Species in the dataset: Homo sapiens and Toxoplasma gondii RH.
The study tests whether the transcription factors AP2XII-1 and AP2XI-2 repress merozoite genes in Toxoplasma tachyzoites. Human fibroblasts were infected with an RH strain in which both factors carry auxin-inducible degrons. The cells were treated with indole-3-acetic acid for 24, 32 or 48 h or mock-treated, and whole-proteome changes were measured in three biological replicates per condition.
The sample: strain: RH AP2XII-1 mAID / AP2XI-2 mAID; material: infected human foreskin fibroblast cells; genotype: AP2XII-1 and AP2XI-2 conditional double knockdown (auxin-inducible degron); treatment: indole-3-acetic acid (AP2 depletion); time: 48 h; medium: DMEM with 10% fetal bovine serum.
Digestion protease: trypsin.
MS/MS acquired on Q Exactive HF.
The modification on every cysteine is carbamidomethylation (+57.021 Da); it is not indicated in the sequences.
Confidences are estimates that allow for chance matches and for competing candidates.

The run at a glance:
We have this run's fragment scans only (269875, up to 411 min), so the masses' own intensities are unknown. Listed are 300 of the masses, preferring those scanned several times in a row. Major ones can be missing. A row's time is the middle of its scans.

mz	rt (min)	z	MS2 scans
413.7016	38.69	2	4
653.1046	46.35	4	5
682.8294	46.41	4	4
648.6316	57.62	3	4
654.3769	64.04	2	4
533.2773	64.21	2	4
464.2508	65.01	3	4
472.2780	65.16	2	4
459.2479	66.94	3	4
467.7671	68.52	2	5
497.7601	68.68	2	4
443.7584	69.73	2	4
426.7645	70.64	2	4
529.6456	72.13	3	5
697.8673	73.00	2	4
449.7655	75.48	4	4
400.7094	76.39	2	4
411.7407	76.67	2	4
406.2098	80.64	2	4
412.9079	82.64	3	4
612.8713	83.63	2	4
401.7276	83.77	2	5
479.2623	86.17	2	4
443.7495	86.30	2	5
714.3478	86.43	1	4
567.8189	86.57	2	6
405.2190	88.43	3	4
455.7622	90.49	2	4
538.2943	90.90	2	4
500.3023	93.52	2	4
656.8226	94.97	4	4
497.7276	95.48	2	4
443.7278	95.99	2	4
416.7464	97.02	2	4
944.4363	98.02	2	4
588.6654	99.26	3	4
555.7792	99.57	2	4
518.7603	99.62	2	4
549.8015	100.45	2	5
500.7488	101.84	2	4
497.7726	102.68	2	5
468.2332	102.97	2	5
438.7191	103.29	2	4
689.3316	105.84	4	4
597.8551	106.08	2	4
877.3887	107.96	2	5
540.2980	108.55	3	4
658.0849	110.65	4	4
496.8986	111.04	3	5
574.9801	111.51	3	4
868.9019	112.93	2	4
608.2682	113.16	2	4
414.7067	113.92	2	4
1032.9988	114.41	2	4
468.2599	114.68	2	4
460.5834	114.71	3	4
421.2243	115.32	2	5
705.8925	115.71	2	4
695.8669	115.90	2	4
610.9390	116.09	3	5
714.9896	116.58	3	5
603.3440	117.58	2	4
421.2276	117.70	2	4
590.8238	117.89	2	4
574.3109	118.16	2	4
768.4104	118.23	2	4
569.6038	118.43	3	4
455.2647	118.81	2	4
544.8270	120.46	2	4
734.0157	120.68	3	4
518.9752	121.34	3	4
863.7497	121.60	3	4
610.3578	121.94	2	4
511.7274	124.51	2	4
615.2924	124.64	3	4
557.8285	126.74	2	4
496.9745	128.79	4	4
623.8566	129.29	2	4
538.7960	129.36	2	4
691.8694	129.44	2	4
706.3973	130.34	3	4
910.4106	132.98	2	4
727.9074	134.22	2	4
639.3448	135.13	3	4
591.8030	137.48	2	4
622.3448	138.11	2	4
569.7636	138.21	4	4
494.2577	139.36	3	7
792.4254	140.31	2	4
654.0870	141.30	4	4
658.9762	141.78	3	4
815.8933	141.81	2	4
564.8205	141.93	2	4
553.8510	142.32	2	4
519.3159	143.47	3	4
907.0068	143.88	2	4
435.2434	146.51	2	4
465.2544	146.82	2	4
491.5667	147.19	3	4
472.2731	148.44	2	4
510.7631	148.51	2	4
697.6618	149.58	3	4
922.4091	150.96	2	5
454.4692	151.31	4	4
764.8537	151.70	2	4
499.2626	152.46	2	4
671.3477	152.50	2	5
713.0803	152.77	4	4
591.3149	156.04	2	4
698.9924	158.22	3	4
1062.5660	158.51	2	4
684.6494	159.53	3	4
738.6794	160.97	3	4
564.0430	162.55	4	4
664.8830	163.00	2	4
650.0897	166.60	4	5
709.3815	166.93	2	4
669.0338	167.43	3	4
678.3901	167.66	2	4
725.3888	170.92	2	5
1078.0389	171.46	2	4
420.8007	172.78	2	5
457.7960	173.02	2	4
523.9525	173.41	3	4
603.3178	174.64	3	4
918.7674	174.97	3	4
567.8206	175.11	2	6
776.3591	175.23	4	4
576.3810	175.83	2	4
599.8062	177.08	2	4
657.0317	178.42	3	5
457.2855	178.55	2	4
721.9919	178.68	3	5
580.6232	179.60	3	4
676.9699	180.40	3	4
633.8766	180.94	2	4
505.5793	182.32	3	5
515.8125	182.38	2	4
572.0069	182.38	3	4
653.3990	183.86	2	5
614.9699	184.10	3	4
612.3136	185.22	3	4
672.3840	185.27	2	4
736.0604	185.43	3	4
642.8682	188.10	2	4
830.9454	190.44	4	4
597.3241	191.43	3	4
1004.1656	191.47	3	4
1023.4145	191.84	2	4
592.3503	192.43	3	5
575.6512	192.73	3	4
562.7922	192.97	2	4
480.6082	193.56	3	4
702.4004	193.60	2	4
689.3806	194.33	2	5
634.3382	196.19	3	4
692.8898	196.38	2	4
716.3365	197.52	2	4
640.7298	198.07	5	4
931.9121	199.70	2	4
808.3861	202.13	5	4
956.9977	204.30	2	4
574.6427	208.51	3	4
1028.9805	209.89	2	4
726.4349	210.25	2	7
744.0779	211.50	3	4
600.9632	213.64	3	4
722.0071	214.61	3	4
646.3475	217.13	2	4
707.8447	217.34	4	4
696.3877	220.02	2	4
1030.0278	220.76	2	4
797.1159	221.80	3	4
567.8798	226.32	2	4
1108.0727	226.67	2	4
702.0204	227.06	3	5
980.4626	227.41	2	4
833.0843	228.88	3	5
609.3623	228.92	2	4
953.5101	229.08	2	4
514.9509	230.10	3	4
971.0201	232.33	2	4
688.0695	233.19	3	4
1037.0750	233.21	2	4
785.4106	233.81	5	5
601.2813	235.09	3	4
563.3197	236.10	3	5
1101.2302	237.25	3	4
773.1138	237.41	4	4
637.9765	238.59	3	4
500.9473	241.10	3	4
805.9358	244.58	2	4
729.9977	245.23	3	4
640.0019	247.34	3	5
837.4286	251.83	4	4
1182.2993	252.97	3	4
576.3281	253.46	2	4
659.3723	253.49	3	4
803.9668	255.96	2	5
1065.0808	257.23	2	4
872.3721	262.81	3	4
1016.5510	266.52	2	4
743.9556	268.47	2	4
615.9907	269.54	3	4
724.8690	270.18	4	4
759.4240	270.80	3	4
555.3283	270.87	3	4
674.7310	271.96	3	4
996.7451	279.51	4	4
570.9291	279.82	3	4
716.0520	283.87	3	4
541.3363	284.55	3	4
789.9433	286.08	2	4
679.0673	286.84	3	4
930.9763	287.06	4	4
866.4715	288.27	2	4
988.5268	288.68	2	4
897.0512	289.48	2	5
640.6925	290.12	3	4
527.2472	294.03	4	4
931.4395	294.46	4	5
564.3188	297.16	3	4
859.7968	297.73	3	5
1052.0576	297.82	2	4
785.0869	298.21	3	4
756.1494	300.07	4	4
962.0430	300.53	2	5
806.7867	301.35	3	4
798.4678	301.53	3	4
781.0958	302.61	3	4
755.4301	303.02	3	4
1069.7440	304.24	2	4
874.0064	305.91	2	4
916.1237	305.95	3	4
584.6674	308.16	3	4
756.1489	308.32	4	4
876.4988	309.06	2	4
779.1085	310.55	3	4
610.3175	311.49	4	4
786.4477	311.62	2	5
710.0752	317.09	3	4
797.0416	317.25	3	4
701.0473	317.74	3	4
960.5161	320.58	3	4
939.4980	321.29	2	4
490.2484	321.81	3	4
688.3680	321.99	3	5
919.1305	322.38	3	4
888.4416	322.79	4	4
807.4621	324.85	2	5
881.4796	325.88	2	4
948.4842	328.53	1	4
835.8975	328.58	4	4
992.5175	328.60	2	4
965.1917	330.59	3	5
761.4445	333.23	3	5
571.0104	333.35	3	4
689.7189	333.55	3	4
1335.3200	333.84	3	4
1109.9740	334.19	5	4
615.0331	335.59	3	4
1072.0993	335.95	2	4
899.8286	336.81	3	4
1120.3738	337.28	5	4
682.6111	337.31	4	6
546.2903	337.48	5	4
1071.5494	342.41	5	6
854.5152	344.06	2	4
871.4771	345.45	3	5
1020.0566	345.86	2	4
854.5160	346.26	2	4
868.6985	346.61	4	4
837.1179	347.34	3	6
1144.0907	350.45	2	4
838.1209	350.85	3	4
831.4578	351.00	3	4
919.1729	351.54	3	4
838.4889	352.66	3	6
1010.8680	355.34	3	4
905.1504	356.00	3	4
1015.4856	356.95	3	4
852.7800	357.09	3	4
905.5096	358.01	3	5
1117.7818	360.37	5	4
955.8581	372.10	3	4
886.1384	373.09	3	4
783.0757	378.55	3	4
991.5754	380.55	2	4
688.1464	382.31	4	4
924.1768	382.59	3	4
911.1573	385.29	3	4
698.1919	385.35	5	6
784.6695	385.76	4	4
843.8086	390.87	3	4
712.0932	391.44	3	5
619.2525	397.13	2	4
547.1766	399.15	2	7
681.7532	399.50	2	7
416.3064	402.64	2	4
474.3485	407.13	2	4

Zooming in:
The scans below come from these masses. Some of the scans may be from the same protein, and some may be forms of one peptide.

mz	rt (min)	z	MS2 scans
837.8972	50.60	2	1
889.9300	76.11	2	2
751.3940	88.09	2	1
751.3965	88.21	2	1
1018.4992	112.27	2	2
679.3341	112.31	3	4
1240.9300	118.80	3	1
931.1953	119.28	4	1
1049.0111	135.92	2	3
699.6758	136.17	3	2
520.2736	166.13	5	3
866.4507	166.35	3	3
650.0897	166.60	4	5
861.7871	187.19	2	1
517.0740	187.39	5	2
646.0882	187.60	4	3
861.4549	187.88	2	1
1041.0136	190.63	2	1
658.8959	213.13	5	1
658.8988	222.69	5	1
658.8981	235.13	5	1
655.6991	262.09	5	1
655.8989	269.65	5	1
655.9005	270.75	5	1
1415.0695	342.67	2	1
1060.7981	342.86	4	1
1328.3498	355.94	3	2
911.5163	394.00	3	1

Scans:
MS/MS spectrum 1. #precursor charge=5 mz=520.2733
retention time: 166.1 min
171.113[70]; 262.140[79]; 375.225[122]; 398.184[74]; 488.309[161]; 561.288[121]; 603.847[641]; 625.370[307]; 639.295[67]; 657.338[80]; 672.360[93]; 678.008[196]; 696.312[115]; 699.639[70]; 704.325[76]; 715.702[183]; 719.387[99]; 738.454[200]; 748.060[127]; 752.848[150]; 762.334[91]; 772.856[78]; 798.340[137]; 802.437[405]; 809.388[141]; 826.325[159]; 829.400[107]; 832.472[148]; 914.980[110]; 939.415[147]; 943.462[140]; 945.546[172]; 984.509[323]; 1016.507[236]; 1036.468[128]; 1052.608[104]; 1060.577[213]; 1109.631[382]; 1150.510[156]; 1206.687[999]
Suggested sequence: LGAGGPLGM[Oxidation]SHPYHPGSNLLHLLDK
Probability correct: 99%
Source protein: Polypyrimidine track-binding protein, putative (BN1205_084070, B9PTG9, Toxoplasma gondii)
Peak labels: 171.113 b(2), 262.140 y(2), 375.225 y(3), 398.184 int. HPY, 488.309 y(4), 603.847 y(11)^2, 625.370 y(5), 639.295 int. PLGM[Oxidation]SH, 678.008 y(18)^3, 715.702 y(19)^3, 738.454 y(6), 748.060 y(20)^3, 802.437 y(14)^2, 984.509 y(18)-64^2, 1016.507 y(18)^2, 1052.608 y(9), 1109.631 y(10), 1206.687 y(11)

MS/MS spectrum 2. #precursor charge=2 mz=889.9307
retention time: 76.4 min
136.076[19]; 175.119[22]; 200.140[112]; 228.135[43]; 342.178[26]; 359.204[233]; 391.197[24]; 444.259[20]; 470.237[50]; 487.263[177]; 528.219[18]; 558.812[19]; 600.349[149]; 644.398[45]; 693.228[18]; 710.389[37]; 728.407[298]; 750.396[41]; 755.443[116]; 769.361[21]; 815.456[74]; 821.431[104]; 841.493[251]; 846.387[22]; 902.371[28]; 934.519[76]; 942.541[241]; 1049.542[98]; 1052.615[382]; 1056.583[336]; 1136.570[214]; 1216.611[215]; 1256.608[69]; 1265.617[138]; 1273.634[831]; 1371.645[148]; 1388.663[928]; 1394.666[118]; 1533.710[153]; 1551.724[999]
Suggested sequence: NIYDGCNTLQIQPSR
Probability correct: 99%
Source protein: Polypyrimidine track-binding protein, putative (BN1205_084070, B9PTG9, Toxoplasma gondii)
Peak labels: 136.076 Y immonium, 175.119 y(1), 200.140 a(2), 228.135 b(2), 342.178 y(3)-17, 359.204 y(3), 391.197 b(3), 470.237 y(4)-17, 487.263 y(4), 600.349 y(5), 728.407 y(6), 841.493 y(7), 942.541 y(8), 1056.583 y(9), 1216.611 y(10), 1256.608 y(11)-17, 1273.634 y(11), 1371.645 y(12)-17, 1388.663 y(12), 1533.710 y(13)-18, 1551.724 y(13)

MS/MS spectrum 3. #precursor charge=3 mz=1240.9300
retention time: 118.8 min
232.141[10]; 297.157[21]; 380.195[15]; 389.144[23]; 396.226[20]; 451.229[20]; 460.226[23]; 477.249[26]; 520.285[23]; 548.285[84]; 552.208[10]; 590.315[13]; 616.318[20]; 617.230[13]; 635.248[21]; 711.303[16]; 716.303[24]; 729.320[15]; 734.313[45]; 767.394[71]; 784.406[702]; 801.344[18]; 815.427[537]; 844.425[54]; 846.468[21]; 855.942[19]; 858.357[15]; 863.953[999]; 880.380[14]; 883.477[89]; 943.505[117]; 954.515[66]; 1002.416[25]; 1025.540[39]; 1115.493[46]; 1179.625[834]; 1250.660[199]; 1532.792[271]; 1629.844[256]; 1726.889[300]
Suggested sequence: SWDYTVQSGGPSGSAGATGDLPPPGQAPGAAVPAGVNNGR
Probability correct: 90%
Source protein: Polypyrimidine track-binding protein, putative (BN1205_084070, B9PTG9, Toxoplasma gondii)
Peak labels: 232.141 y(2), 297.157 int. QAP, 380.195 int. PPGQ, 389.144 b(3), 396.226 int. PGAAV, 451.229 int. PPGQA, 460.226 y(4), 477.249 int. PPPGQ, 548.285 int. PPPGQA, 552.208 b(4), 590.315 y(13)^2, 616.318 y(6), 635.248 b(5)-18, 734.313 b(6)-18, 784.406 y(8), 815.427 y(18)^2, 863.953 y(19)^2, 880.380 b(7), 883.477 y(9), 954.515 y(10), 1025.540 y(11), 1179.625 y(13), 1250.660 y(14), 1532.792 y(17), 1629.844 y(18), 1726.889 y(19)

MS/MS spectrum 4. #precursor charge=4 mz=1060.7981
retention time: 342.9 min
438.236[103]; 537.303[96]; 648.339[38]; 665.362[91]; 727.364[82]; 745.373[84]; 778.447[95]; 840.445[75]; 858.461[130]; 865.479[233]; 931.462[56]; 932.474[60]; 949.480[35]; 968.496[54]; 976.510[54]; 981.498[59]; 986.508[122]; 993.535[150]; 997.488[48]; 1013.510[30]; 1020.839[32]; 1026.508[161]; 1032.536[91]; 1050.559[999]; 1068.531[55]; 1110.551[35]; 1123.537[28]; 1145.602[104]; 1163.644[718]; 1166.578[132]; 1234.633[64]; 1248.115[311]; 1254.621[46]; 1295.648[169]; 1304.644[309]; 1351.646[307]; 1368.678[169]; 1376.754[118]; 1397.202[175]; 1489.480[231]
Suggested sequence: EKSDTALIQYSDPLYATIAHNYIQGANVLGQSLQVGFSK
Probability correct: 90%
Source protein: Polypyrimidine track-binding protein, putative (BN1205_084070, B9PTG9, Toxoplasma gondii)
Peak labels: 438.236 y(4), 537.303 y(5), 648.339 y(6)-17, 665.362 y(6), 727.364 b(7)-18, 745.373 b(7), 778.447 y(7), 840.445 b(8)-18, 858.461 b(8), 865.479 y(8), 968.496 b(9)-18, 976.510 y(9)-17, 986.508 b(9), 993.535 y(9), 1026.508 b(28)^3, 1050.559 y(10), 1163.644 y(11), 1166.578 b(21)^2, 1248.115 b(22)^2, 1295.648 b(23)-18^2, 1304.644 b(23)^2, 1351.646 b(12), 1368.678 b(24)^2, 1376.754 y(13), 1397.202 b(25)^2

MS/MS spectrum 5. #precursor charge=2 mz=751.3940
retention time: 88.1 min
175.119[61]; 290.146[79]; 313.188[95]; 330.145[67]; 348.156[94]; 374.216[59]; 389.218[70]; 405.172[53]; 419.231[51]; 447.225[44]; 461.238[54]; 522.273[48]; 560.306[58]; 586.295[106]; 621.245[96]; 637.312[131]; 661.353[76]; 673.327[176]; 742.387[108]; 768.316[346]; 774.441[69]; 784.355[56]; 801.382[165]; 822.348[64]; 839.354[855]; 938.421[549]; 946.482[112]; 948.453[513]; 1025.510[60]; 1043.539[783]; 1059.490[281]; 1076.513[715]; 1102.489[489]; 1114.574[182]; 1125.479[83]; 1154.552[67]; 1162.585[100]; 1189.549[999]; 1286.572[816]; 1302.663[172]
Suggested sequence: QALIQFQSPDQAR
Probability correct: 99%
Source protein: Polypyrimidine track-binding protein, putative (BN1205_084070, B9PTG9, Toxoplasma gondii)
Peak labels: 175.119 y(1), 313.188 b(3), 374.216 y(3), 389.218 int. IQF, 586.295 y(5), 673.327 y(6), 742.387 parent-18^2, 784.355 y(7)-17, 801.382 y(7), 948.453 y(8), 1059.490 y(9)-17, 1076.513 y(9)

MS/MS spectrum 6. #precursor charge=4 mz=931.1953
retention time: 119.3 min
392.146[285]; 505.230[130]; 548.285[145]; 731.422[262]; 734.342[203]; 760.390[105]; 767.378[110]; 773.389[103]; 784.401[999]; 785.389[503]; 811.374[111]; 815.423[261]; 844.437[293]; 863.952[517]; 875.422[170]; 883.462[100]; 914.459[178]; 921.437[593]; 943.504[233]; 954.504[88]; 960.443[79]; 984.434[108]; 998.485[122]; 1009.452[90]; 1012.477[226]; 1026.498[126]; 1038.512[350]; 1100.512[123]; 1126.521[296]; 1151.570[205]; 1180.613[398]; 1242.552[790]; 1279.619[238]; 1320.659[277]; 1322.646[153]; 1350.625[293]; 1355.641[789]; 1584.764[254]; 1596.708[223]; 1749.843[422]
Suggested sequence: SWDYTVQSGGPSGSAGATGDLPPPGQAPGAAVPAGVNNGR isolated at M+1
Probability correct: 35%
Lower-ranked matches: SWDYTVQ[Deamidated]SGGPSGSAGATGDLPPPGQAPGAAVPAGVNNGR (confidence 25%)
A deamidated peptide is hard to tell from a heavier isotope of the unmodified one.
Source protein: Polypyrimidine track-binding protein, putative (BN1205_084070, B9PTG9, Toxoplasma gondii), if the peptide is right
Peak labels, taking the likeliest candidate: 767.378 y(8)-17, 784.401 y(8), 815.423 y(18)^2, 863.952 y(19)^2, 883.462 y(9), 954.504 y(10), 1320.659 y(30)^2

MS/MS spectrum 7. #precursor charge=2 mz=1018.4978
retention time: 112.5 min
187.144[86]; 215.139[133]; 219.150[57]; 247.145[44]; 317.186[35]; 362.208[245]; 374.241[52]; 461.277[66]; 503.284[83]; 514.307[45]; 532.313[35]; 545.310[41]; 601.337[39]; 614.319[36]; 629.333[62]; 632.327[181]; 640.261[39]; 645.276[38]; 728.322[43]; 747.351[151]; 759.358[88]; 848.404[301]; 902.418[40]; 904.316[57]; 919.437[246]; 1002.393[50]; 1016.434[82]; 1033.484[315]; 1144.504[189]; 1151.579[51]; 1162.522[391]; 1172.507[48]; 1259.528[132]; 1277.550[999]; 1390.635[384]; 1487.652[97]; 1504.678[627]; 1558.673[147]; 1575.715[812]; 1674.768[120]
Suggested sequence: TIFVANLDENATDEEVQK
Probability correct: 99%
Source protein: Polypyrimidine track-binding protein, putative (BN1205_084070, B9PTG9, Toxoplasma gondii)
Peak labels: 187.144 a(2), 215.139 b(2), 219.150 int. FV-28, 247.145 int. FV, 362.208 b(3), 374.241 y(3), 461.277 b(4), 503.284 y(4), 514.307 b(5)-18, 532.313 b(5), 614.319 y(5)-18, 629.333 b(6)-17, 632.327 y(5), 747.351 y(6), 848.404 y(7), 902.418 y(8)-17, 919.437 y(8), 1033.484 y(9), 1144.504 y(10)-18, 1162.522 y(10), 1277.550 y(11), 1390.635 y(12), 1487.652 y(13)-17, 1504.678 y(13), 1575.715 y(14)

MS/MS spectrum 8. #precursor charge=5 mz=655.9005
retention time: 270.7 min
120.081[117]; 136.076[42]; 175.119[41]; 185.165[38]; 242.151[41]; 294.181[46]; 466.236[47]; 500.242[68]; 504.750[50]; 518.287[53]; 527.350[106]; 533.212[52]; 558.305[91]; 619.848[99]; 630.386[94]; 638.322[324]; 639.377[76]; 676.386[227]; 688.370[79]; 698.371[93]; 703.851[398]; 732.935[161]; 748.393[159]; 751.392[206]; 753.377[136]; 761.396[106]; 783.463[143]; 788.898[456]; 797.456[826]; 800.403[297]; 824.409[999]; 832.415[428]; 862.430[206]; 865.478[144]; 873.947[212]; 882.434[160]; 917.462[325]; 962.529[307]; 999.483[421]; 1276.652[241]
Suggested sequence: TQM[Oxidation]AMMEMGTEAEAVAAVMYLHNHELHGR isolated at M+1
Probability correct: 30%
Lower-ranked matches: TQMAM[Oxidation]MEMGTEAEAVAAVMYLHNHELHGR isolated at M+1 (confidence 20%); TQMAMM[Oxidation]EMGTEAEAVAAVMYLHNHELHGR isolated at M+1 (confidence 20%); TQMAMMEM[Oxidation]GTEAEAVAAVMYLHNHELHGR isolated at M+1 (confidence 20%)
The fragments leave the site open.
Source protein: Polypyrimidine track-binding protein, putative (BN1205_084070, B9PTG9, Toxoplasma gondii)
Peak labels, taking the likeliest candidate: 136.076 Y immonium, 175.119 y(1), 242.151 int. AVA, 500.242 y(8)^2, 638.322 y(10)^2, 703.851 y(11)^2, 748.393 y(6), 753.377 y(12)^2, 788.898 y(13)^2, 824.409 y(14)^2, 862.430 y(7), 873.947 y(15)^2, 999.483 y(8)

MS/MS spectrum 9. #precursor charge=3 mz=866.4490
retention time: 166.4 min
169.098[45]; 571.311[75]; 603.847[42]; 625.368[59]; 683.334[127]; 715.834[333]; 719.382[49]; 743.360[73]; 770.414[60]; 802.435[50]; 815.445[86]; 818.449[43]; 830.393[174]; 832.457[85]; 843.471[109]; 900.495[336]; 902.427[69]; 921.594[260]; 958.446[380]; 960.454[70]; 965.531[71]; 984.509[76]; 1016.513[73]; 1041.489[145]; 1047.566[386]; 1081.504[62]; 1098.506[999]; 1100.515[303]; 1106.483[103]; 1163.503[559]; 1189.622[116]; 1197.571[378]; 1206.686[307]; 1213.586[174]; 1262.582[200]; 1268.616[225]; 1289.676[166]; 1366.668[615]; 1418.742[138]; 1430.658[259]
Same neutral mass as scan 1, at another charge and at about the same time. The peaks in common include scan 1's y(5), y(11), y(11)^2, y(14)^2 and y(18)^2.
Suggested sequence: LGAGGPLGM[Oxidation]SHPYHPGSNLLHLLDK
Probability correct: 60%
Source protein: Polypyrimidine track-binding protein, putative (BN1205_084070, B9PTG9, Toxoplasma gondii), if the peptide is right
Peak labels: 603.847 y(11)^2, 625.368 y(5), 802.435 y(14)^2, 984.509 y(18)-64^2, 1016.513 y(18)^2, 1206.686 y(11)
Another precursor seems to contribute: IAKEEIFGPVQQIMK (2+, m/z 865.98): 571.311 b(5), 843.471 y(7), 900.495 y(8), 1047.566 y(9), 1418.742 y(12)

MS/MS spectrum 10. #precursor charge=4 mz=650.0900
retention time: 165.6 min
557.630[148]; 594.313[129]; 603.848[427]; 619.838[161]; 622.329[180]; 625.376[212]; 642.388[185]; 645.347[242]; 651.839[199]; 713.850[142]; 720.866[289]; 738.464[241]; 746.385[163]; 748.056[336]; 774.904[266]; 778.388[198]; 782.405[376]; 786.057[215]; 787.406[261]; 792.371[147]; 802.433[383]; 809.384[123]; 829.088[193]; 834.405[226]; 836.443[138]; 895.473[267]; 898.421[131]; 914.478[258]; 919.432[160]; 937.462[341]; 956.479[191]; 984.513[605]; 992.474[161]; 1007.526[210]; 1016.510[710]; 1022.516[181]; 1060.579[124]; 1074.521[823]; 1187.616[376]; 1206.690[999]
Same neutral mass as scan 1, in a different charge state. Shared peaks include that scan's y(5), y(6), y(11), y(11)^2, y(14)^2, y(18)^2 and y(20)^3.
Suggested sequence: LGAGGPLGM[Oxidation]SHPYHPGSNLLHLLDK
Probability correct: 90%
Source protein: Polypyrimidine track-binding protein, putative (BN1205_084070, B9PTG9, Toxoplasma gondii)
Peak labels: 603.848 y(11)^2, 625.376 y(5), 738.464 y(6), 748.056 y(20)^3, 786.057 y(22)^3, 802.433 y(14)^2, 914.478 y(16)^2, 984.513 y(18)-64^2, 1016.510 y(18)^2, 1206.690 y(11)

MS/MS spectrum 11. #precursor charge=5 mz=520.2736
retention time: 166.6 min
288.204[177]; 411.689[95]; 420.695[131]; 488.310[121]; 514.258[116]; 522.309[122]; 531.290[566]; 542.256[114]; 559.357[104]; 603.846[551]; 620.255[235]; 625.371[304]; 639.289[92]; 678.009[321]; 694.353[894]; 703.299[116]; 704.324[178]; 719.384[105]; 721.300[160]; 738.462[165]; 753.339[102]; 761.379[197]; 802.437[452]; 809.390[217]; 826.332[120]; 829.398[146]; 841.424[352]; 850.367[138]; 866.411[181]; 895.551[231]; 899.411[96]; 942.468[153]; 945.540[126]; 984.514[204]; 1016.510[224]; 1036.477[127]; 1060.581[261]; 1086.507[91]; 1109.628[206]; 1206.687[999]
The same neutral mass as scan 10, in a different charge state. Shared peaks include scan 10's y(5), y(6), y(11), y(11)^2, y(14)^2 and y(18)^2.
Suggested sequence: LGAGGPLGM[Oxidation]SHPYHPGSNLLHLLDK
Probability correct: 90%
Source protein: Polypyrimidine track-binding protein, putative (BN1205_084070, B9PTG9, Toxoplasma gondii)
Peak labels: 488.310 y(4), 603.846 y(11)^2, 625.371 y(5), 639.289 int. PLGM[Oxidation]SH, 678.009 y(18)^3, 738.462 y(6), 802.437 y(14)^2, 984.514 y(18)-64^2, 1016.510 y(18)^2, 1109.628 y(10), 1206.687 y(11)

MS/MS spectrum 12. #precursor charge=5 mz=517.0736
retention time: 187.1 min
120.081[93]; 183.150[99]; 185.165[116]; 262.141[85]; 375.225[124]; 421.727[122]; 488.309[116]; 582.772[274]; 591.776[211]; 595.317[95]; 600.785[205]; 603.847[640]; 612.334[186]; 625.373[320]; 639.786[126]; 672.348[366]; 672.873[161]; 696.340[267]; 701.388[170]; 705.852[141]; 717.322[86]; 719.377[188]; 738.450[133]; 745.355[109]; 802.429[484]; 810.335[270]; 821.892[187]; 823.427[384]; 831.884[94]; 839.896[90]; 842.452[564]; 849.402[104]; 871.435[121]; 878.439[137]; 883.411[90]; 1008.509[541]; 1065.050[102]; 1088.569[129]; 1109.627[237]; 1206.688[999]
Compared with scan 1, this peptide measures about 16.00 Da lighter. Shared peaks include that scan's y(3), y(4), y(5), y(6), y(10), y(11), y(11)^2 and y(14)^2. Moved by the same mass, divided by the ion's charge: scan 1's y(18)^2 to 1008.509.
Suggested sequence: LGAGGPLGMSHPYHPGSNLLHLLDK
Probability correct: 90%
Source protein: Polypyrimidine track-binding protein, putative (BN1205_084070, B9PTG9, Toxoplasma gondii)
Peak labels: 262.141 y(2), 375.225 y(3), 488.309 y(4), 603.847 y(11)^2, 625.373 y(5), 738.450 y(6), 802.429 y(14)^2, 823.427 y(24)^3, 1008.509 y(18)^2, 1065.050 y(19)^2, 1109.627 y(10), 1206.688 y(11)

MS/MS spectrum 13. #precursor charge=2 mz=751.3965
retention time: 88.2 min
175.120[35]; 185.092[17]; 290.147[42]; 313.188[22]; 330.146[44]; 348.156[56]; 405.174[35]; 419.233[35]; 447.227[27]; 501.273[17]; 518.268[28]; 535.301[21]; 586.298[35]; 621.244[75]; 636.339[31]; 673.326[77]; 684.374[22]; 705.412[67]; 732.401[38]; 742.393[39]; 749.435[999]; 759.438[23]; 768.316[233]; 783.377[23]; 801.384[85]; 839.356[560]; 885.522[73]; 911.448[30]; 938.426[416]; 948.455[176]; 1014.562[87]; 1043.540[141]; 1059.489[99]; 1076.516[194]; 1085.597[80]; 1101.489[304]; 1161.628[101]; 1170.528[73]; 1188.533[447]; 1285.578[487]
The same precursor as scan 5 and at about the same time. The peaks in common include that scan's b(3), y(1), y(5), y(6), y(7), y(8) and y(9).
Suggested sequence: QALIQFQSPDQAR
Probability correct: 90%
Source protein: Polypyrimidine track-binding protein, putative (BN1205_084070, B9PTG9, Toxoplasma gondii)
Peak labels: 175.120 y(1), 313.188 b(3), 586.298 y(5), 673.326 y(6), 684.374 b(6)-17, 742.393 parent-18^2, 783.377 y(7)-18, 801.384 y(7), 948.455 y(8), 1059.489 y(9)-17, 1076.516 y(9)

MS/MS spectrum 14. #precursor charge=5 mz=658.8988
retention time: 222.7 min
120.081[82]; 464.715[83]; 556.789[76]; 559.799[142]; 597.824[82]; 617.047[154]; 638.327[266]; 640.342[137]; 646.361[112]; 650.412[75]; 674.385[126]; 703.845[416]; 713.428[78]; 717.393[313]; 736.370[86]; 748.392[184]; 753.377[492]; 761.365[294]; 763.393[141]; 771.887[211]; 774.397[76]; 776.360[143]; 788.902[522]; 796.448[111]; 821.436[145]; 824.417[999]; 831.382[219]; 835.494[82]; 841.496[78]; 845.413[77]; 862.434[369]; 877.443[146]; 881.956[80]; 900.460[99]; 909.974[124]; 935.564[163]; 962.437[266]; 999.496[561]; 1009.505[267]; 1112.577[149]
Suggested sequence: TQM[Oxidation]AM[Oxidation]MEMGTEAEAVAAVMYLHNHELHGR
Probability correct: 20%
Lower-ranked matches: TQM[Oxidation]AMM[Oxidation]EMGTEAEAVAAVMYLHNHELHGR (confidence 20%); TQM[Oxidation]AMMEM[Oxidation]GTEAEAVAAVMYLHNHELHGR (confidence 20%); TQMAM[Oxidation]M[Oxidation]EMGTEAEAVAAVMYLHNHELHGR (confidence 10%)
The fragments leave the site open.
Source protein: Polypyrimidine track-binding protein, putative (BN1205_084070, B9PTG9, Toxoplasma gondii), if the peptide is right
Peak labels, taking the likeliest candidate: 556.789 y(9)^2, 638.327 y(10)^2, 703.845 y(11)^2, 748.392 y(6), 753.377 y(12)^2, 788.902 y(13)^2, 824.417 y(14)^2, 845.413 y(7)-17, 862.434 y(7), 900.460 y(16)-18^2, 999.496 y(8), 1009.505 y(18)^2, 1112.577 y(9)

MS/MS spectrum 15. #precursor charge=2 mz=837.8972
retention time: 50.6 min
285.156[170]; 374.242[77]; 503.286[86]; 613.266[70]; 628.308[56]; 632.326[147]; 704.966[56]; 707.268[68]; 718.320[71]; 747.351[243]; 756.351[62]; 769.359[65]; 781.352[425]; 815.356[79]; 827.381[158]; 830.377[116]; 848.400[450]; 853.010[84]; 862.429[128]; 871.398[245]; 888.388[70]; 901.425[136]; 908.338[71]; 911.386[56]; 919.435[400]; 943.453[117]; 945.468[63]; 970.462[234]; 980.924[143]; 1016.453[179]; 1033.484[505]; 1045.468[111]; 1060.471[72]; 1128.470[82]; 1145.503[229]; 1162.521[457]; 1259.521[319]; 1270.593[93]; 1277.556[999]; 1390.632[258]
Against scan 7, the neutral mass is about 361.20 Da lighter. The peaks in common include scan 7's y(5), y(6), y(7), y(8), y(9), y(10), y(11) and y(12).
Suggested sequence: VANLDENATDEEVQK
Probability correct: 99%
Source protein: Polypyrimidine track-binding protein, putative (BN1205_084070, B9PTG9, Toxoplasma gondii)
Peak labels: 285.156 b(3), 374.242 y(3), 503.286 y(4), 632.326 y(5), 747.351 y(6), 756.351 b(7), 827.381 b(8), 848.400 y(7), 901.425 y(8)-18, 919.435 y(8), 1016.453 y(9)-17, 1033.484 y(9), 1145.503 y(10)-17, 1162.521 y(10), 1277.556 y(11), 1390.632 y(12)

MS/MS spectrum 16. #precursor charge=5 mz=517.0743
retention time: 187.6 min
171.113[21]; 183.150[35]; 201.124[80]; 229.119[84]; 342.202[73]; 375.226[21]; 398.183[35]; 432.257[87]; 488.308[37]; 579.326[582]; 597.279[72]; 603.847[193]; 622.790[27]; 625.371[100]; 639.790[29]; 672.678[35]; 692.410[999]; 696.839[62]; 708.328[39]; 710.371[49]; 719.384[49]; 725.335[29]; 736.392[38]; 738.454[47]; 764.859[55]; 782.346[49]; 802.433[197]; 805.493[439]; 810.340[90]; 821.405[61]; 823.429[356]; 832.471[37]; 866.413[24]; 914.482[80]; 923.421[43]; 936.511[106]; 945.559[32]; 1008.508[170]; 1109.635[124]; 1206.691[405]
Same precursor as scan 12. Recurring here: that scan's y(5), y(6), y(10), y(11), y(11)^2, y(14)^2, y(18)^2 and y(24)^3.
Suggested sequence: LGAGGPLGMSHPYHPGSNLLHLLDK
Probability correct: 99%
Source protein: Polypyrimidine track-binding protein, putative (BN1205_084070, B9PTG9, Toxoplasma gondii)
Peak labels: 171.113 b(2), 342.202 int. LLD, 375.226 y(3), 398.183 int. HPY, 488.308 y(4), 603.847 y(11)^2, 625.371 y(5), 672.678 y(18)^3, 710.371 y(19)^3, 736.392 b(9)-18, 738.454 y(6), 802.433 y(14)^2, 823.429 y(24)^3, 914.482 y(16)^2, 1008.508 y(18)^2, 1109.635 y(10), 1206.691 y(11)

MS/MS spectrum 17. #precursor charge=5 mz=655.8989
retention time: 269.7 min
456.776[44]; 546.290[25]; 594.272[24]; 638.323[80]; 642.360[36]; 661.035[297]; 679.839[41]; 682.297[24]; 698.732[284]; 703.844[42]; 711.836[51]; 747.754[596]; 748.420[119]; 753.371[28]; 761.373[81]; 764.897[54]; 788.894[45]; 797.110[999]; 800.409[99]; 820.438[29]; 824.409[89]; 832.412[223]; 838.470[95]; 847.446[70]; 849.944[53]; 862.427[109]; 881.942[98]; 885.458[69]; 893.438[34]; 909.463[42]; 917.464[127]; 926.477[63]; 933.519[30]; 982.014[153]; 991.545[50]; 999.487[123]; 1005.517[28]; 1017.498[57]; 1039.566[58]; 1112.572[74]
Suggested sequence: TQMAMMEMGTEAEAVAAVM[Oxidation]YLHNHELHGR isolated at M+1
Probability correct: 80%
Source protein: Polypyrimidine track-binding protein, putative (BN1205_084070, B9PTG9, Toxoplasma gondii), if the peptide is right
Peak labels: 638.323 y(10)^2, 679.839 y(11)-64^2, 711.836 y(11)^2, 761.373 y(12)^2, 800.409 y(14)-64^2, 832.412 y(14)^2, 849.944 y(15)-64^2, 862.427 y(7), 881.942 y(15)^2, 885.458 y(16)-64^2, 917.464 y(16)^2, 999.487 y(8), 1017.498 y(18)^2, 1112.572 y(9)

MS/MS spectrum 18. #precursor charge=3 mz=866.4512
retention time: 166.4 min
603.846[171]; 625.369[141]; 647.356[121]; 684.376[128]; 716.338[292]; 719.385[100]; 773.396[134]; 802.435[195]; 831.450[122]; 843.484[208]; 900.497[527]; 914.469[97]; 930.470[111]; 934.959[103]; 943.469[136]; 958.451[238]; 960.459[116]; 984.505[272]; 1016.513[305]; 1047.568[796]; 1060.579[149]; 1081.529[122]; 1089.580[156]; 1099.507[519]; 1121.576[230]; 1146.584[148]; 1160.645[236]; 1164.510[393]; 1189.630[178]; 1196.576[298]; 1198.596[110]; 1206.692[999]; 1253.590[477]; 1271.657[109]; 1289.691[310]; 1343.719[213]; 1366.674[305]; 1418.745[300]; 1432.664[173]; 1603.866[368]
Same neutral mass as scan 11, at another charge and at about the same time. Shared peaks include that scan's y(5), y(11), y(11)^2, y(14)^2 and y(18)^2.
Suggested sequence: LGAGGPLGM[Oxidation]SHPYHPGSNLLHLLDK
Probability correct: 90%
Source protein: Polypyrimidine track-binding protein, putative (BN1205_084070, B9PTG9, Toxoplasma gondii)
Peak labels: 603.846 y(11)^2, 625.369 y(5), 802.435 y(14)^2, 914.469 y(16)^2, 984.505 y(18)-64^2, 1016.513 y(18)^2, 1089.580 y(20)-64^2, 1121.576 y(20)^2, 1206.692 y(11), 1603.866 y(14)
Another precursor seems to contribute: IAKEEIFGPVQQIMK (2+, m/z 865.98): 647.356 y(5), 900.497 y(8), 1047.568 y(9), 1160.645 y(10), 1289.691 y(11), 1418.745 y(12)

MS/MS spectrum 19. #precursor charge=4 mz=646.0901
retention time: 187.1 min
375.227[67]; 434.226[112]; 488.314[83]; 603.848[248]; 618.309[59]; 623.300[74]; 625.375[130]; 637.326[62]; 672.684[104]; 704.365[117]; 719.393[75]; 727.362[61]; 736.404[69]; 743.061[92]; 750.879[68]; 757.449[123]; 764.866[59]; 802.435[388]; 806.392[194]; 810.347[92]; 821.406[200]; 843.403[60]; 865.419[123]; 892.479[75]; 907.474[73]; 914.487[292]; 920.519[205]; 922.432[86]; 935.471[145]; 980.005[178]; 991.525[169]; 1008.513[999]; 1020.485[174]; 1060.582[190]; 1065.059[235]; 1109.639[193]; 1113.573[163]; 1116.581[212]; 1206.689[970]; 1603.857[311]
The same neutral mass as scan 12, in a different charge state and at about the same time. Recurring here: that scan's y(4), y(5), y(10), y(11), y(11)^2, y(14)^2, y(18)^2 and y(19)^2.
Suggested sequence: LGAGGPLGMSHPYHPGSNLLHLLDK
Probability correct: 99%
Source protein: Polypyrimidine track-binding protein, putative (BN1205_084070, B9PTG9, Toxoplasma gondii)
Peak labels: 375.227 y(3), 488.314 y(4), 603.848 y(11)^2, 623.300 int. PLGMSH, 625.375 y(5), 672.684 y(18)^3, 802.435 y(14)^2, 914.487 y(16)^2, 980.005 y(17)^2, 1008.513 y(18)^2, 1065.059 y(19)^2, 1109.639 y(10), 1113.573 y(20)^2, 1206.689 y(11), 1603.857 y(14)

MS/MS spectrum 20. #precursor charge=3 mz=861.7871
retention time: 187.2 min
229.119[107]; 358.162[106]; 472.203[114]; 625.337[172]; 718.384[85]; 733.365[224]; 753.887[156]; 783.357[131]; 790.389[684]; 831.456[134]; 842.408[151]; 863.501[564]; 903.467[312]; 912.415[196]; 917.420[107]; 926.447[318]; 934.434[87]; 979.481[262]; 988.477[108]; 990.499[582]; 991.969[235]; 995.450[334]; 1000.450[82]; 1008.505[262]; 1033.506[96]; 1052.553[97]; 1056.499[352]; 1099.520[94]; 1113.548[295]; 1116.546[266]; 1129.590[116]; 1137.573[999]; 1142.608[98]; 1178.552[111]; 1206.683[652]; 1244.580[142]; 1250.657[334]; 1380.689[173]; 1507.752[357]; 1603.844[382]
Suggested sequence: LGAGGPLGMSHPYHPGSNLLHLLDK isolated at M+2
Probability correct: 60%
Source protein: Polypyrimidine track-binding protein, putative (BN1205_084070, B9PTG9, Toxoplasma gondii), if the peptide is right
Peak labels: 1008.505 y(18)^2, 1206.683 y(11), 1603.844 y(14)

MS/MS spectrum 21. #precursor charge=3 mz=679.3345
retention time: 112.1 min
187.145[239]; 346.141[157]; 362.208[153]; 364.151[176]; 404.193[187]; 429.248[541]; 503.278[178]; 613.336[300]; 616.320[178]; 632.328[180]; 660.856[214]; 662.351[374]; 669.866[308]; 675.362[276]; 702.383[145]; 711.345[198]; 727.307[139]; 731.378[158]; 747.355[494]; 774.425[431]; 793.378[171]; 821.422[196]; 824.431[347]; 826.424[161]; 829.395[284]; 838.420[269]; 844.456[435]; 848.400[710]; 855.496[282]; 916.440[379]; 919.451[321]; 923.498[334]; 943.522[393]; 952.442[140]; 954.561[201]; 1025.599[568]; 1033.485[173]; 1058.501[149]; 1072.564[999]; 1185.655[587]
Same neutral mass as scan 7, in a different charge state and at about the same time. Recurring here: scan 7's b(3), y(4), y(5), y(6), y(7), y(8) and y(9).
Suggested sequence: TIFVANLDENATDEEVQK
Probability correct: 90%
Source protein: Polypyrimidine track-binding protein, putative (BN1205_084070, B9PTG9, Toxoplasma gondii)
Peak labels: 187.145 a(2), 362.208 b(3), 503.278 y(4), 632.328 y(5), 747.355 y(6), 829.395 y(15)-17^2, 848.400 y(7), 919.451 y(8), 1033.485 y(9)

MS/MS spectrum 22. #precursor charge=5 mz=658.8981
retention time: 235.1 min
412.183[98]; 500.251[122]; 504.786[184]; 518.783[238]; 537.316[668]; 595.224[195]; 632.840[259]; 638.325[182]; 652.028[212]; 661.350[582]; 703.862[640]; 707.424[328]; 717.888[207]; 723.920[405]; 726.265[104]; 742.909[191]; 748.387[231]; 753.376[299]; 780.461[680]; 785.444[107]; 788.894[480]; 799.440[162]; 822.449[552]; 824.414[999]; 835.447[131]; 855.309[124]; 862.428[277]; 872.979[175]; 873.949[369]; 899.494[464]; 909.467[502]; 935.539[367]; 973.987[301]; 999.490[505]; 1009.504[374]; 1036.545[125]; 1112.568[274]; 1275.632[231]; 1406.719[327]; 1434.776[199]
Suggested sequence: TQM[Oxidation]AM[Oxidation]MEMGTEAEAVAAVMYLHNHELHGR
Probability correct: 85%
Lower-ranked matches: TQM[Oxidation]AMM[Oxidation]EMGTEAEAVAAVMYLHNHELHGR (confidence 5%)
The fragments leave the site open.
Source protein: Polypyrimidine track-binding protein, putative (BN1205_084070, B9PTG9, Toxoplasma gondii)
Peak labels, taking the likeliest candidate: 500.251 y(8)^2, 595.224 b(5), 638.325 y(10)^2, 726.265 b(6), 748.387 y(6), 753.376 y(12)^2, 788.894 y(13)^2, 824.414 y(14)^2, 855.309 b(7), 862.428 y(7), 873.949 y(15)^2, 909.467 y(16)^2, 973.987 y(17)^2, 999.490 y(8), 1009.504 y(18)^2, 1112.568 y(9), 1275.632 y(10)

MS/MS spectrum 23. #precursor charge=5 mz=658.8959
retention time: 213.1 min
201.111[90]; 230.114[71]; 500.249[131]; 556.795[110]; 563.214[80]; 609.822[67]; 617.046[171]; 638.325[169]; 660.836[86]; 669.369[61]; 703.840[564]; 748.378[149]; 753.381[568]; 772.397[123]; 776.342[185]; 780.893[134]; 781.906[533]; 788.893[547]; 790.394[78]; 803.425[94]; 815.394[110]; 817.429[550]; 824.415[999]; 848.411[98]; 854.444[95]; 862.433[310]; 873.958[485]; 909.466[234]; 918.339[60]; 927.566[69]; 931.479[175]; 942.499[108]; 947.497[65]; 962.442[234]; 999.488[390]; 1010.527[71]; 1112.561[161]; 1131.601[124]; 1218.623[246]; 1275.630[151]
Suggested sequence: TQM[Oxidation]AM[Oxidation]MEMGTEAEAVAAVMYLHNHELHGR
Probability correct: 15%
Lower-ranked matches: TQM[Oxidation]AMM[Oxidation]EMGTEAEAVAAVMYLHNHELHGR (confidence 15%); TQMAM[Oxidation]M[Oxidation]EMGTEAEAVAAVMYLHNHELHGR (confidence 15%); TQM[Oxidation]AMMEM[Oxidation]GTEAEAVAAVMYLHNHELHGR (confidence 15%)
The fragments leave the site open.
Source protein: Polypyrimidine track-binding protein, putative (BN1205_084070, B9PTG9, Toxoplasma gondii), if the peptide is right
Peak labels, taking the likeliest candidate: 230.114 b(2), 500.249 y(8)^2, 556.795 y(9)^2, 638.325 y(10)^2, 703.840 y(11)^2, 748.378 y(6), 753.381 y(12)^2, 788.893 y(13)^2, 815.394 y(14)-18^2, 824.415 y(14)^2, 862.433 y(7), 873.958 y(15)^2, 909.466 y(16)^2, 999.488 y(8), 1112.561 y(9), 1275.630 y(10)

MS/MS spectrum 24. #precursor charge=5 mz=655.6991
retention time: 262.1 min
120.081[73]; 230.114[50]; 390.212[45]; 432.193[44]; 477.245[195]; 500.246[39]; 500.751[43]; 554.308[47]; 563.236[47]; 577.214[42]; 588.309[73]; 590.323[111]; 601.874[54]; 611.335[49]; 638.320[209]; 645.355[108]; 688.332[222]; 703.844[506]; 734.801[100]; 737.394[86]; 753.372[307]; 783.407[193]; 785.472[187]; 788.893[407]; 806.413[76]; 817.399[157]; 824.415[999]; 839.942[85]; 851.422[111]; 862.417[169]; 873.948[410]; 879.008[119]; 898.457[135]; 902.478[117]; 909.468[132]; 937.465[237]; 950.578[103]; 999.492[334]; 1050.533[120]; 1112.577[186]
Against scan 22, this peptide measures about 15.99 Da lighter. Recurring here: scan 22's y(8)^2, y(9), y(10)^2, y(12)^2, y(13)^2, y(14)^2, y(15)^2 and y(16)^2.
Suggested sequence: TQMAMMEM[Oxidation]GTEAEAVAAVMYLHNHELHGR
Probability correct: 50%
Lower-ranked matches: TQMAMM[Oxidation]EMGTEAEAVAAVMYLHNHELHGR (confidence 40%); TQMAM[Oxidation]MEMGTEAEAVAAVMYLHNHELHGR (confidence 5%)
The fragments leave the site open.
Source protein: Polypyrimidine track-binding protein, putative (BN1205_084070, B9PTG9, Toxoplasma gondii)
Peak labels, taking the likeliest candidate: 230.114 b(2), 432.193 b(4), 500.246 y(8)^2, 500.751 y(8)^2 iso1, 563.236 b(5), 611.335 y(5), 638.320 y(10)^2, 703.844 y(11)^2, 753.372 y(12)^2, 788.893 y(13)^2, 824.415 y(14)^2, 873.948 y(15)^2, 909.468 y(16)^2, 999.492 y(8), 1112.577 y(9)
Another precursor seems to contribute: FAGGDYTTTIEAFISASGR (3+, m/z 655.32): 390.212 y(4), 477.245 y(5), 590.323 y(6), 737.394 y(7)

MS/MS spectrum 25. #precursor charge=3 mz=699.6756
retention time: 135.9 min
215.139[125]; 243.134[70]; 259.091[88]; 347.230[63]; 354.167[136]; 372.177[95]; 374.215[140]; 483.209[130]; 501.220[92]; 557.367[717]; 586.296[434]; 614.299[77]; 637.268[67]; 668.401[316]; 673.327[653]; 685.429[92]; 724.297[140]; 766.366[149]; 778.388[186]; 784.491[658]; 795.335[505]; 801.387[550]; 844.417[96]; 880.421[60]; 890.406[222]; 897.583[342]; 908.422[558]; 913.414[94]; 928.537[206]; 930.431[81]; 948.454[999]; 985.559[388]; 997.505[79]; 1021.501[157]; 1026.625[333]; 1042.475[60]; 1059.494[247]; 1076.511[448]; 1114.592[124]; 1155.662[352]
Compared with scan 13, the neutral mass is about 595.23 Da heavier. The peaks in common include scan 13's y(5), y(6), y(7), y(8) and y(9). Shifted by that mass: scan 13's b(3) to 908.422 (b(8) here).
Suggested sequence: SPTM[Oxidation]YQALIQFQSPDQAR
Probability correct: 99%
Source protein: Polypyrimidine track-binding protein, putative (BN1205_084070, B9PTG9, Toxoplasma gondii)
Peak labels: 374.215 y(3), 586.296 y(5), 637.268 int. PTM[Oxidation]YQ, 673.327 y(6), 724.297 b(6), 795.335 b(7), 801.387 y(7), 844.417 b(8)-64, 880.421 a(8), 890.406 b(8)-18, 908.422 b(8), 948.454 y(8), 1021.501 b(9), 1059.494 y(9)-17, 1076.511 y(9)

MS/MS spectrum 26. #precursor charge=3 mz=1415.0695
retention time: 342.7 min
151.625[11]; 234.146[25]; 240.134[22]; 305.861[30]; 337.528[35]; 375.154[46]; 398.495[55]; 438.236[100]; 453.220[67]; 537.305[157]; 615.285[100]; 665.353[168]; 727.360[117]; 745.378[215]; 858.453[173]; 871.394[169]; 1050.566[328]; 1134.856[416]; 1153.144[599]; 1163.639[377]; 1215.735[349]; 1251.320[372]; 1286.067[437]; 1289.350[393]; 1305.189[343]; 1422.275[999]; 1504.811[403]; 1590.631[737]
Suggested sequence: EKSDTALIQYSDPLYATIAHNYIQGANVLGQSLQVGFSK isolated at M+3
Probability correct: 55%
Source protein: Polypyrimidine track-binding protein, putative (BN1205_084070, B9PTG9, Toxoplasma gondii), if the peptide is right
Peak labels: 234.146 y(2), 240.134 b(2)-18, 375.154 int. SDTA, 438.236 y(4), 537.305 y(5), 665.353 y(6), 727.360 b(7)-18, 745.378 b(7), 858.453 b(8), 1050.566 y(10), 1163.639 y(11), 1504.811 y(15)

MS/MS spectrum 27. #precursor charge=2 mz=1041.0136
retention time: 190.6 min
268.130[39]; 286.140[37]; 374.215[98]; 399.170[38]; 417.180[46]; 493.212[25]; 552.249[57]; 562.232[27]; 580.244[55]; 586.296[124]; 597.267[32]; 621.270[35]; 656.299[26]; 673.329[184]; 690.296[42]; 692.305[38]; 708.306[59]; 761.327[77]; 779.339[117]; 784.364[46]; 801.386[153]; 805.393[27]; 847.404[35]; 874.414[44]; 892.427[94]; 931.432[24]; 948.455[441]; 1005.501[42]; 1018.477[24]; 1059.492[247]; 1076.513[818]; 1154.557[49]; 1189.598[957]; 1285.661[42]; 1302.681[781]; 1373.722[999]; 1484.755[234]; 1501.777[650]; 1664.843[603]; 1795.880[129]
Relative to scan 25, the neutral mass is about 15.99 Da lighter. Recurring here: scan 25's y(3), y(5), y(6), y(7), y(8) and y(9). Moved by the same mass: scan 25's b(6) to 708.306, b(7) to 779.339, b(8) to 892.427, b(9) to 1005.501.
Suggested sequence: SPTMYQALIQFQSPDQAR
Probability correct: 99%
Source protein: Polypyrimidine track-binding protein, putative (BN1205_084070, B9PTG9, Toxoplasma gondii)
Peak labels: 268.130 b(3)-18, 286.140 b(3), 374.215 y(3), 399.170 b(4)-18, 417.180 b(4), 493.212 int. PTMY, 552.249 a(5), 562.232 b(5)-18, 580.244 b(5), 586.296 y(5), 621.270 int. PTMYQ, 656.299 y(6)-17, 673.329 y(6), 690.296 b(6)-18, 692.305 int. PTMYQA, 708.306 b(6), 761.327 b(7)-18, 779.339 b(7), 784.364 y(7)-17, 801.386 y(7), 874.414 b(8)-18, 892.427 b(8), 931.432 y(8)-17, 948.455 y(8), 1005.501 b(9), 1059.492 y(9)-17, 1076.513 y(9), 1189.598 y(10), 1285.661 y(11)-17, 1302.681 y(11), 1373.722 y(12), 1484.755 y(13)-17, 1501.777 y(13), 1664.843 y(14), 1795.880 y(15)

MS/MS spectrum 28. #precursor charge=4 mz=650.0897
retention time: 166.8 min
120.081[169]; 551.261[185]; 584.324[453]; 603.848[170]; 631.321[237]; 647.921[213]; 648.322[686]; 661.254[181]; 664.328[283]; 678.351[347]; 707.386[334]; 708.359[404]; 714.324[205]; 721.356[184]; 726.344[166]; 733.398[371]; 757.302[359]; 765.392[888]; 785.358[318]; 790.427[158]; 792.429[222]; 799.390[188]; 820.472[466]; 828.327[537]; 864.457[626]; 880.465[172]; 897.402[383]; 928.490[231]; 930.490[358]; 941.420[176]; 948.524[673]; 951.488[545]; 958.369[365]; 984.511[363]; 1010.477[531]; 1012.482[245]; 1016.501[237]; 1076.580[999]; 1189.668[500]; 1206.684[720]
Same neutral mass as scan 1, at another charge. The peaks in common include that scan's y(11), y(11)^2 and y(18)^2.
Suggested sequence: LGAGGPLGM[Oxidation]SHPYHPGSNLLHLLDK
Probability correct: 60%
Source protein: Polypyrimidine track-binding protein, putative (BN1205_084070, B9PTG9, Toxoplasma gondii), if the peptide is right
Peak labels: 603.848 y(11)^2, 984.511 y(18)-64^2, 1016.501 y(18)^2, 1189.668 y(11)-17, 1206.684 y(11)

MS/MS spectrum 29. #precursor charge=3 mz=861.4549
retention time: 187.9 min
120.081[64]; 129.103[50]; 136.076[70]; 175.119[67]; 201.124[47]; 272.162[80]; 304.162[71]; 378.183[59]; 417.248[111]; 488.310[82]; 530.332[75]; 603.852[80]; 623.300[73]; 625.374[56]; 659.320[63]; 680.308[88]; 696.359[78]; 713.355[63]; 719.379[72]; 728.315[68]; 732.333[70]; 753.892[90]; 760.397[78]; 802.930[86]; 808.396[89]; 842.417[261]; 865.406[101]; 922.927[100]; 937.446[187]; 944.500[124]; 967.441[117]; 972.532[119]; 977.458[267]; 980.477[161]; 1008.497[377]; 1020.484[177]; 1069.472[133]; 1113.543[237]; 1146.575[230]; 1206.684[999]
Suggested sequence: LGAGGPLGMSHPYHPGSNLLHLLDK isolated at M+1
Probability correct: 60%
Source protein: Polypyrimidine track-binding protein, putative (BN1205_084070, B9PTG9, Toxoplasma gondii), if the peptide is right
Peak labels: 129.103 y(1)-18, 136.076 Y immonium, 488.310 y(4), 603.852 y(11)^2, 623.300 int. PLGMSH, 625.374 y(5), 753.892 y(13)^2, 1008.497 y(18)^2, 1206.684 y(11)

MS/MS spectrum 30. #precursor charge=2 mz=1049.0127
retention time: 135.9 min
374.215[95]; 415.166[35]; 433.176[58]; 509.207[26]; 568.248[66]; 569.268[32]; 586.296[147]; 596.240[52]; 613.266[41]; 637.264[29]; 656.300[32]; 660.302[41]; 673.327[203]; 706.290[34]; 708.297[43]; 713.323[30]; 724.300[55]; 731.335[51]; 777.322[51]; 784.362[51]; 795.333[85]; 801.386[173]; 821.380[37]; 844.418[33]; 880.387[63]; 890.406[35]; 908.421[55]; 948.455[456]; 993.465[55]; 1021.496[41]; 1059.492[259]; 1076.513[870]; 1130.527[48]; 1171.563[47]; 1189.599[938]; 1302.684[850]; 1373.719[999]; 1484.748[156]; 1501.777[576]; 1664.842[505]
Same neutral mass as scan 25, in a different charge state and at about the same time. Shared peaks include that scan's b(8), b(9), y(3), y(5), y(6), y(7), y(8) and y(9).
Suggested sequence: SPTM[Oxidation]YQALIQFQSPDQAR
Probability correct: 99%
Source protein: Polypyrimidine track-binding protein, putative (BN1205_084070, B9PTG9, Toxoplasma gondii)
Peak labels: 374.215 y(3), 415.166 b(4)-18, 433.176 b(4), 509.207 int. PTM[Oxidation]Y, 568.248 a(5), 569.268 y(5)-17, 586.296 y(5), 596.240 b(5), 637.264 int. PTM[Oxidation]YQ, 656.300 y(6)-17, 660.302 b(6)-64, 673.327 y(6), 706.290 b(6)-18, 724.300 b(6), 731.335 b(7)-64, 777.322 b(7)-18, 784.362 y(7)-17, 795.333 b(7), 801.386 y(7), 844.418 b(8)-64, 890.406 b(8)-18, 908.421 b(8), 948.455 y(8), 1021.496 b(9), 1059.492 y(9)-17, 1076.513 y(9), 1189.599 y(10), 1302.684 y(11), 1373.719 y(12), 1484.748 y(13)-17, 1501.777 y(13), 1664.842 y(14)

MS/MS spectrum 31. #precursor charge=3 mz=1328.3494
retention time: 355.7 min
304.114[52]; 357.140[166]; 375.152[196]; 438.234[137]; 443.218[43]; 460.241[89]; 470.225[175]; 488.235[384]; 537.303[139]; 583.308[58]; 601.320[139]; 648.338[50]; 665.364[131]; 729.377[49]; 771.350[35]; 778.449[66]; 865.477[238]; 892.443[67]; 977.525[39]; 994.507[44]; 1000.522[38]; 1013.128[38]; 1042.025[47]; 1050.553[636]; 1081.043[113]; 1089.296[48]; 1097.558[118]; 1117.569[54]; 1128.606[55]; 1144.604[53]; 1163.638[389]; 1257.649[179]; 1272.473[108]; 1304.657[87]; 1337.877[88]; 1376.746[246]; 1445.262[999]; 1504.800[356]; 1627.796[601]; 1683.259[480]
Against scan 4, this peptide measures about 257.14 Da lighter. Recurring here: scan 4's y(4), y(5), y(6), y(7), y(8), y(10), y(11) and y(13). Shifted by that mass: that scan's b(7) to 488.235 (b(5) here), b(8) to 601.320 (b(6) here), b(9) to 729.377 (b(7) here).
Suggested sequence: SDTALIQYSDPLYATIAHNYIQGANVLGQSLQVGFSK
Probability correct: 90%
Source protein: Polypyrimidine track-binding protein, putative (BN1205_084070, B9PTG9, Toxoplasma gondii)
Peak labels: 304.114 b(3), 357.140 b(4)-18, 375.152 b(4), 438.234 y(4), 460.241 a(5), 470.225 b(5)-18, 488.235 b(5), 537.303 y(5), 583.308 b(6)-18, 601.320 b(6), 648.338 y(6)-17, 665.364 y(6), 729.377 b(7), 778.449 y(7), 865.477 y(8), 892.443 b(8), 1050.553 y(10), 1163.638 y(11), 1304.657 b(12), 1376.746 y(13), 1445.262 y(27)^2, 1504.800 y(15)

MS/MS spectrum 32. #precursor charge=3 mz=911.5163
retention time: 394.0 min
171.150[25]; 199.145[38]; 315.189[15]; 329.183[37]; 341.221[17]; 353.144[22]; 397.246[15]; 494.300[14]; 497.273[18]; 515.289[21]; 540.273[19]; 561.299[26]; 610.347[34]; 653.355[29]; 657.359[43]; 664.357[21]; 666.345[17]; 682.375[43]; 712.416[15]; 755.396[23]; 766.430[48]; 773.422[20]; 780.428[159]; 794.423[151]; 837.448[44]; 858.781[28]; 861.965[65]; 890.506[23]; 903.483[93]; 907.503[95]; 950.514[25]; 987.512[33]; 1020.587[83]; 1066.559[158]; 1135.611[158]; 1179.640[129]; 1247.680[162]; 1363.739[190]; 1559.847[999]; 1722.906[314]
Suggested sequence: VVLASVTNLLYPVDIDLIHYLFSK
Probability correct: 90%
Source protein: Polypyrimidine track-binding protein, putative (BN1205_084070, B9PTG9, Toxoplasma gondii)
Peak labels: 171.150 a(2), 199.145 b(2), 329.183 y(5)^2, 341.221 int. NLL, 494.300 y(4), 653.355 int. PVDIDL, 657.359 y(5), 682.375 y(11)^2, 780.428 y(13)^2, 794.423 y(6), 861.965 y(14)^2, 907.503 y(7), 1020.587 y(8), 1135.611 y(9), 1363.739 y(11), 1559.847 y(13), 1722.906 y(14)

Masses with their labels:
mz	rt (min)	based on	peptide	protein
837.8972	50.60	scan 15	VANLDENATDEEVQK	Polypyrimidine track-binding protein, putative (B9PTG9)
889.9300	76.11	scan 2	NIYDGCNTLQIQPSR	Polypyrimidine track-binding protein, putative (B9PTG9)
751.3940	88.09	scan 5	QALIQFQSPDQAR	Polypyrimidine track-binding protein, putative (B9PTG9)
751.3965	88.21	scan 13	QALIQFQSPDQAR	Polypyrimidine track-binding protein, putative (B9PTG9)
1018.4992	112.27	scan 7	TIFVANLDENATDEEVQK	Polypyrimidine track-binding protein, putative (B9PTG9)
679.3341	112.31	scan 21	TIFVANLDENATDEEVQK	Polypyrimidine track-binding protein, putative (B9PTG9)
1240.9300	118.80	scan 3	SWDYTVQSGGPSGSAGATGDLPPPGQAPGAAVPAGVNNGR	Polypyrimidine track-binding protein, putative (B9PTG9)
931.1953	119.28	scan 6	SWDYTVQSGGPSGSAGATGDLPPPGQAPGAAVPAGVNNGR isolated at M+1 (only a guess)	Polypyrimidine track-binding protein, putative (B9PTG9), if the peptide is right
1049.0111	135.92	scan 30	SPTM[Oxidation]YQALIQFQSPDQAR	Polypyrimidine track-binding protein, putative (B9PTG9)
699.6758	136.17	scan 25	SPTM[Oxidation]YQALIQFQSPDQAR	Polypyrimidine track-binding protein, putative (B9PTG9)
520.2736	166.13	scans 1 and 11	LGAGGPLGM[Oxidation]SHPYHPGSNLLHLLDK	Polypyrimidine track-binding protein, putative (B9PTG9)
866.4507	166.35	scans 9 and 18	LGAGGPLGM[Oxidation]SHPYHPGSNLLHLLDK	Polypyrimidine track-binding protein, putative (B9PTG9)
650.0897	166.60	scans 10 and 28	LGAGGPLGM[Oxidation]SHPYHPGSNLLHLLDK	Polypyrimidine track-binding protein, putative (B9PTG9)
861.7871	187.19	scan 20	LGAGGPLGMSHPYHPGSNLLHLLDK isolated at M+2 (uncertain)	Polypyrimidine track-binding protein, putative (B9PTG9), if the peptide is right
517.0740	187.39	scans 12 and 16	LGAGGPLGMSHPYHPGSNLLHLLDK	Polypyrimidine track-binding protein, putative (B9PTG9)
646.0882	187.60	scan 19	LGAGGPLGMSHPYHPGSNLLHLLDK	Polypyrimidine track-binding protein, putative (B9PTG9)
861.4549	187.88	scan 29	LGAGGPLGMSHPYHPGSNLLHLLDK isolated at M+1 (uncertain)	Polypyrimidine track-binding protein, putative (B9PTG9), if the peptide is right
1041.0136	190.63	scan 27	SPTMYQALIQFQSPDQAR	Polypyrimidine track-binding protein, putative (B9PTG9)
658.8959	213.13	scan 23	TQM[Oxidation]AM[Oxidation]MEMGTEAEAVAAVMYLHNHELHGR (only a guess)	Polypyrimidine track-binding protein, putative (B9PTG9), if the peptide is right
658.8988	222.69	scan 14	TQM[Oxidation]AM[Oxidation]MEMGTEAEAVAAVMYLHNHELHGR (only a guess)	Polypyrimidine track-binding protein, putative (B9PTG9), if the peptide is right
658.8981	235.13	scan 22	TQM[Oxidation]AM[Oxidation]MEMGTEAEAVAAVMYLHNHELHGR (site uncertain)	Polypyrimidine track-binding protein, putative (B9PTG9)
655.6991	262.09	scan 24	TQMAMMEM[Oxidation]GTEAEAVAAVMYLHNHELHGR (site uncertain)	Polypyrimidine track-binding protein, putative (B9PTG9)
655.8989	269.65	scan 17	TQMAMMEMGTEAEAVAAVM[Oxidation]YLHNHELHGR isolated at M+1 (uncertain)	Polypyrimidine track-binding protein, putative (B9PTG9), if the peptide is right
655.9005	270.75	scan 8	TQM[Oxidation]AMMEMGTEAEAVAAVMYLHNHELHGR isolated at M+1 (site uncertain)	Polypyrimidine track-binding protein, putative (B9PTG9)
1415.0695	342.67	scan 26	EKSDTALIQYSDPLYATIAHNYIQGANVLGQSLQVGFSK isolated at M+3 (uncertain)	Polypyrimidine track-binding protein, putative (B9PTG9), if the peptide is right
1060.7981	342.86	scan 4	EKSDTALIQYSDPLYATIAHNYIQGANVLGQSLQVGFSK	Polypyrimidine track-binding protein, putative (B9PTG9)
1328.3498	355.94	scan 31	SDTALIQYSDPLYATIAHNYIQGANVLGQSLQVGFSK	Polypyrimidine track-binding protein, putative (B9PTG9)
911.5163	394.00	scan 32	VVLASVTNLLYPVDIDLIHYLFSK	Polypyrimidine track-binding protein, putative (B9PTG9)

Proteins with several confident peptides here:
- Scans 1, 2, 3, 4, 5, 7, 8, 10, 11, 12, 13, 15, 16, 18, 19, 21, 22, 24, 25, 27, 30, 31 and 32: 11 peptides of Polypyrimidine track-binding protein, putative (BN1205_084070, B9PTG9, Toxoplasma gondii). These scans cover residues 15-38, 51-68, 78-92, 105-144, 202-226, 277-315, 367-384 and 407-435 of its 446 residues. Scans 6, 9, 14, 17, 20, 23, 26, 28 and 29 may belong here too.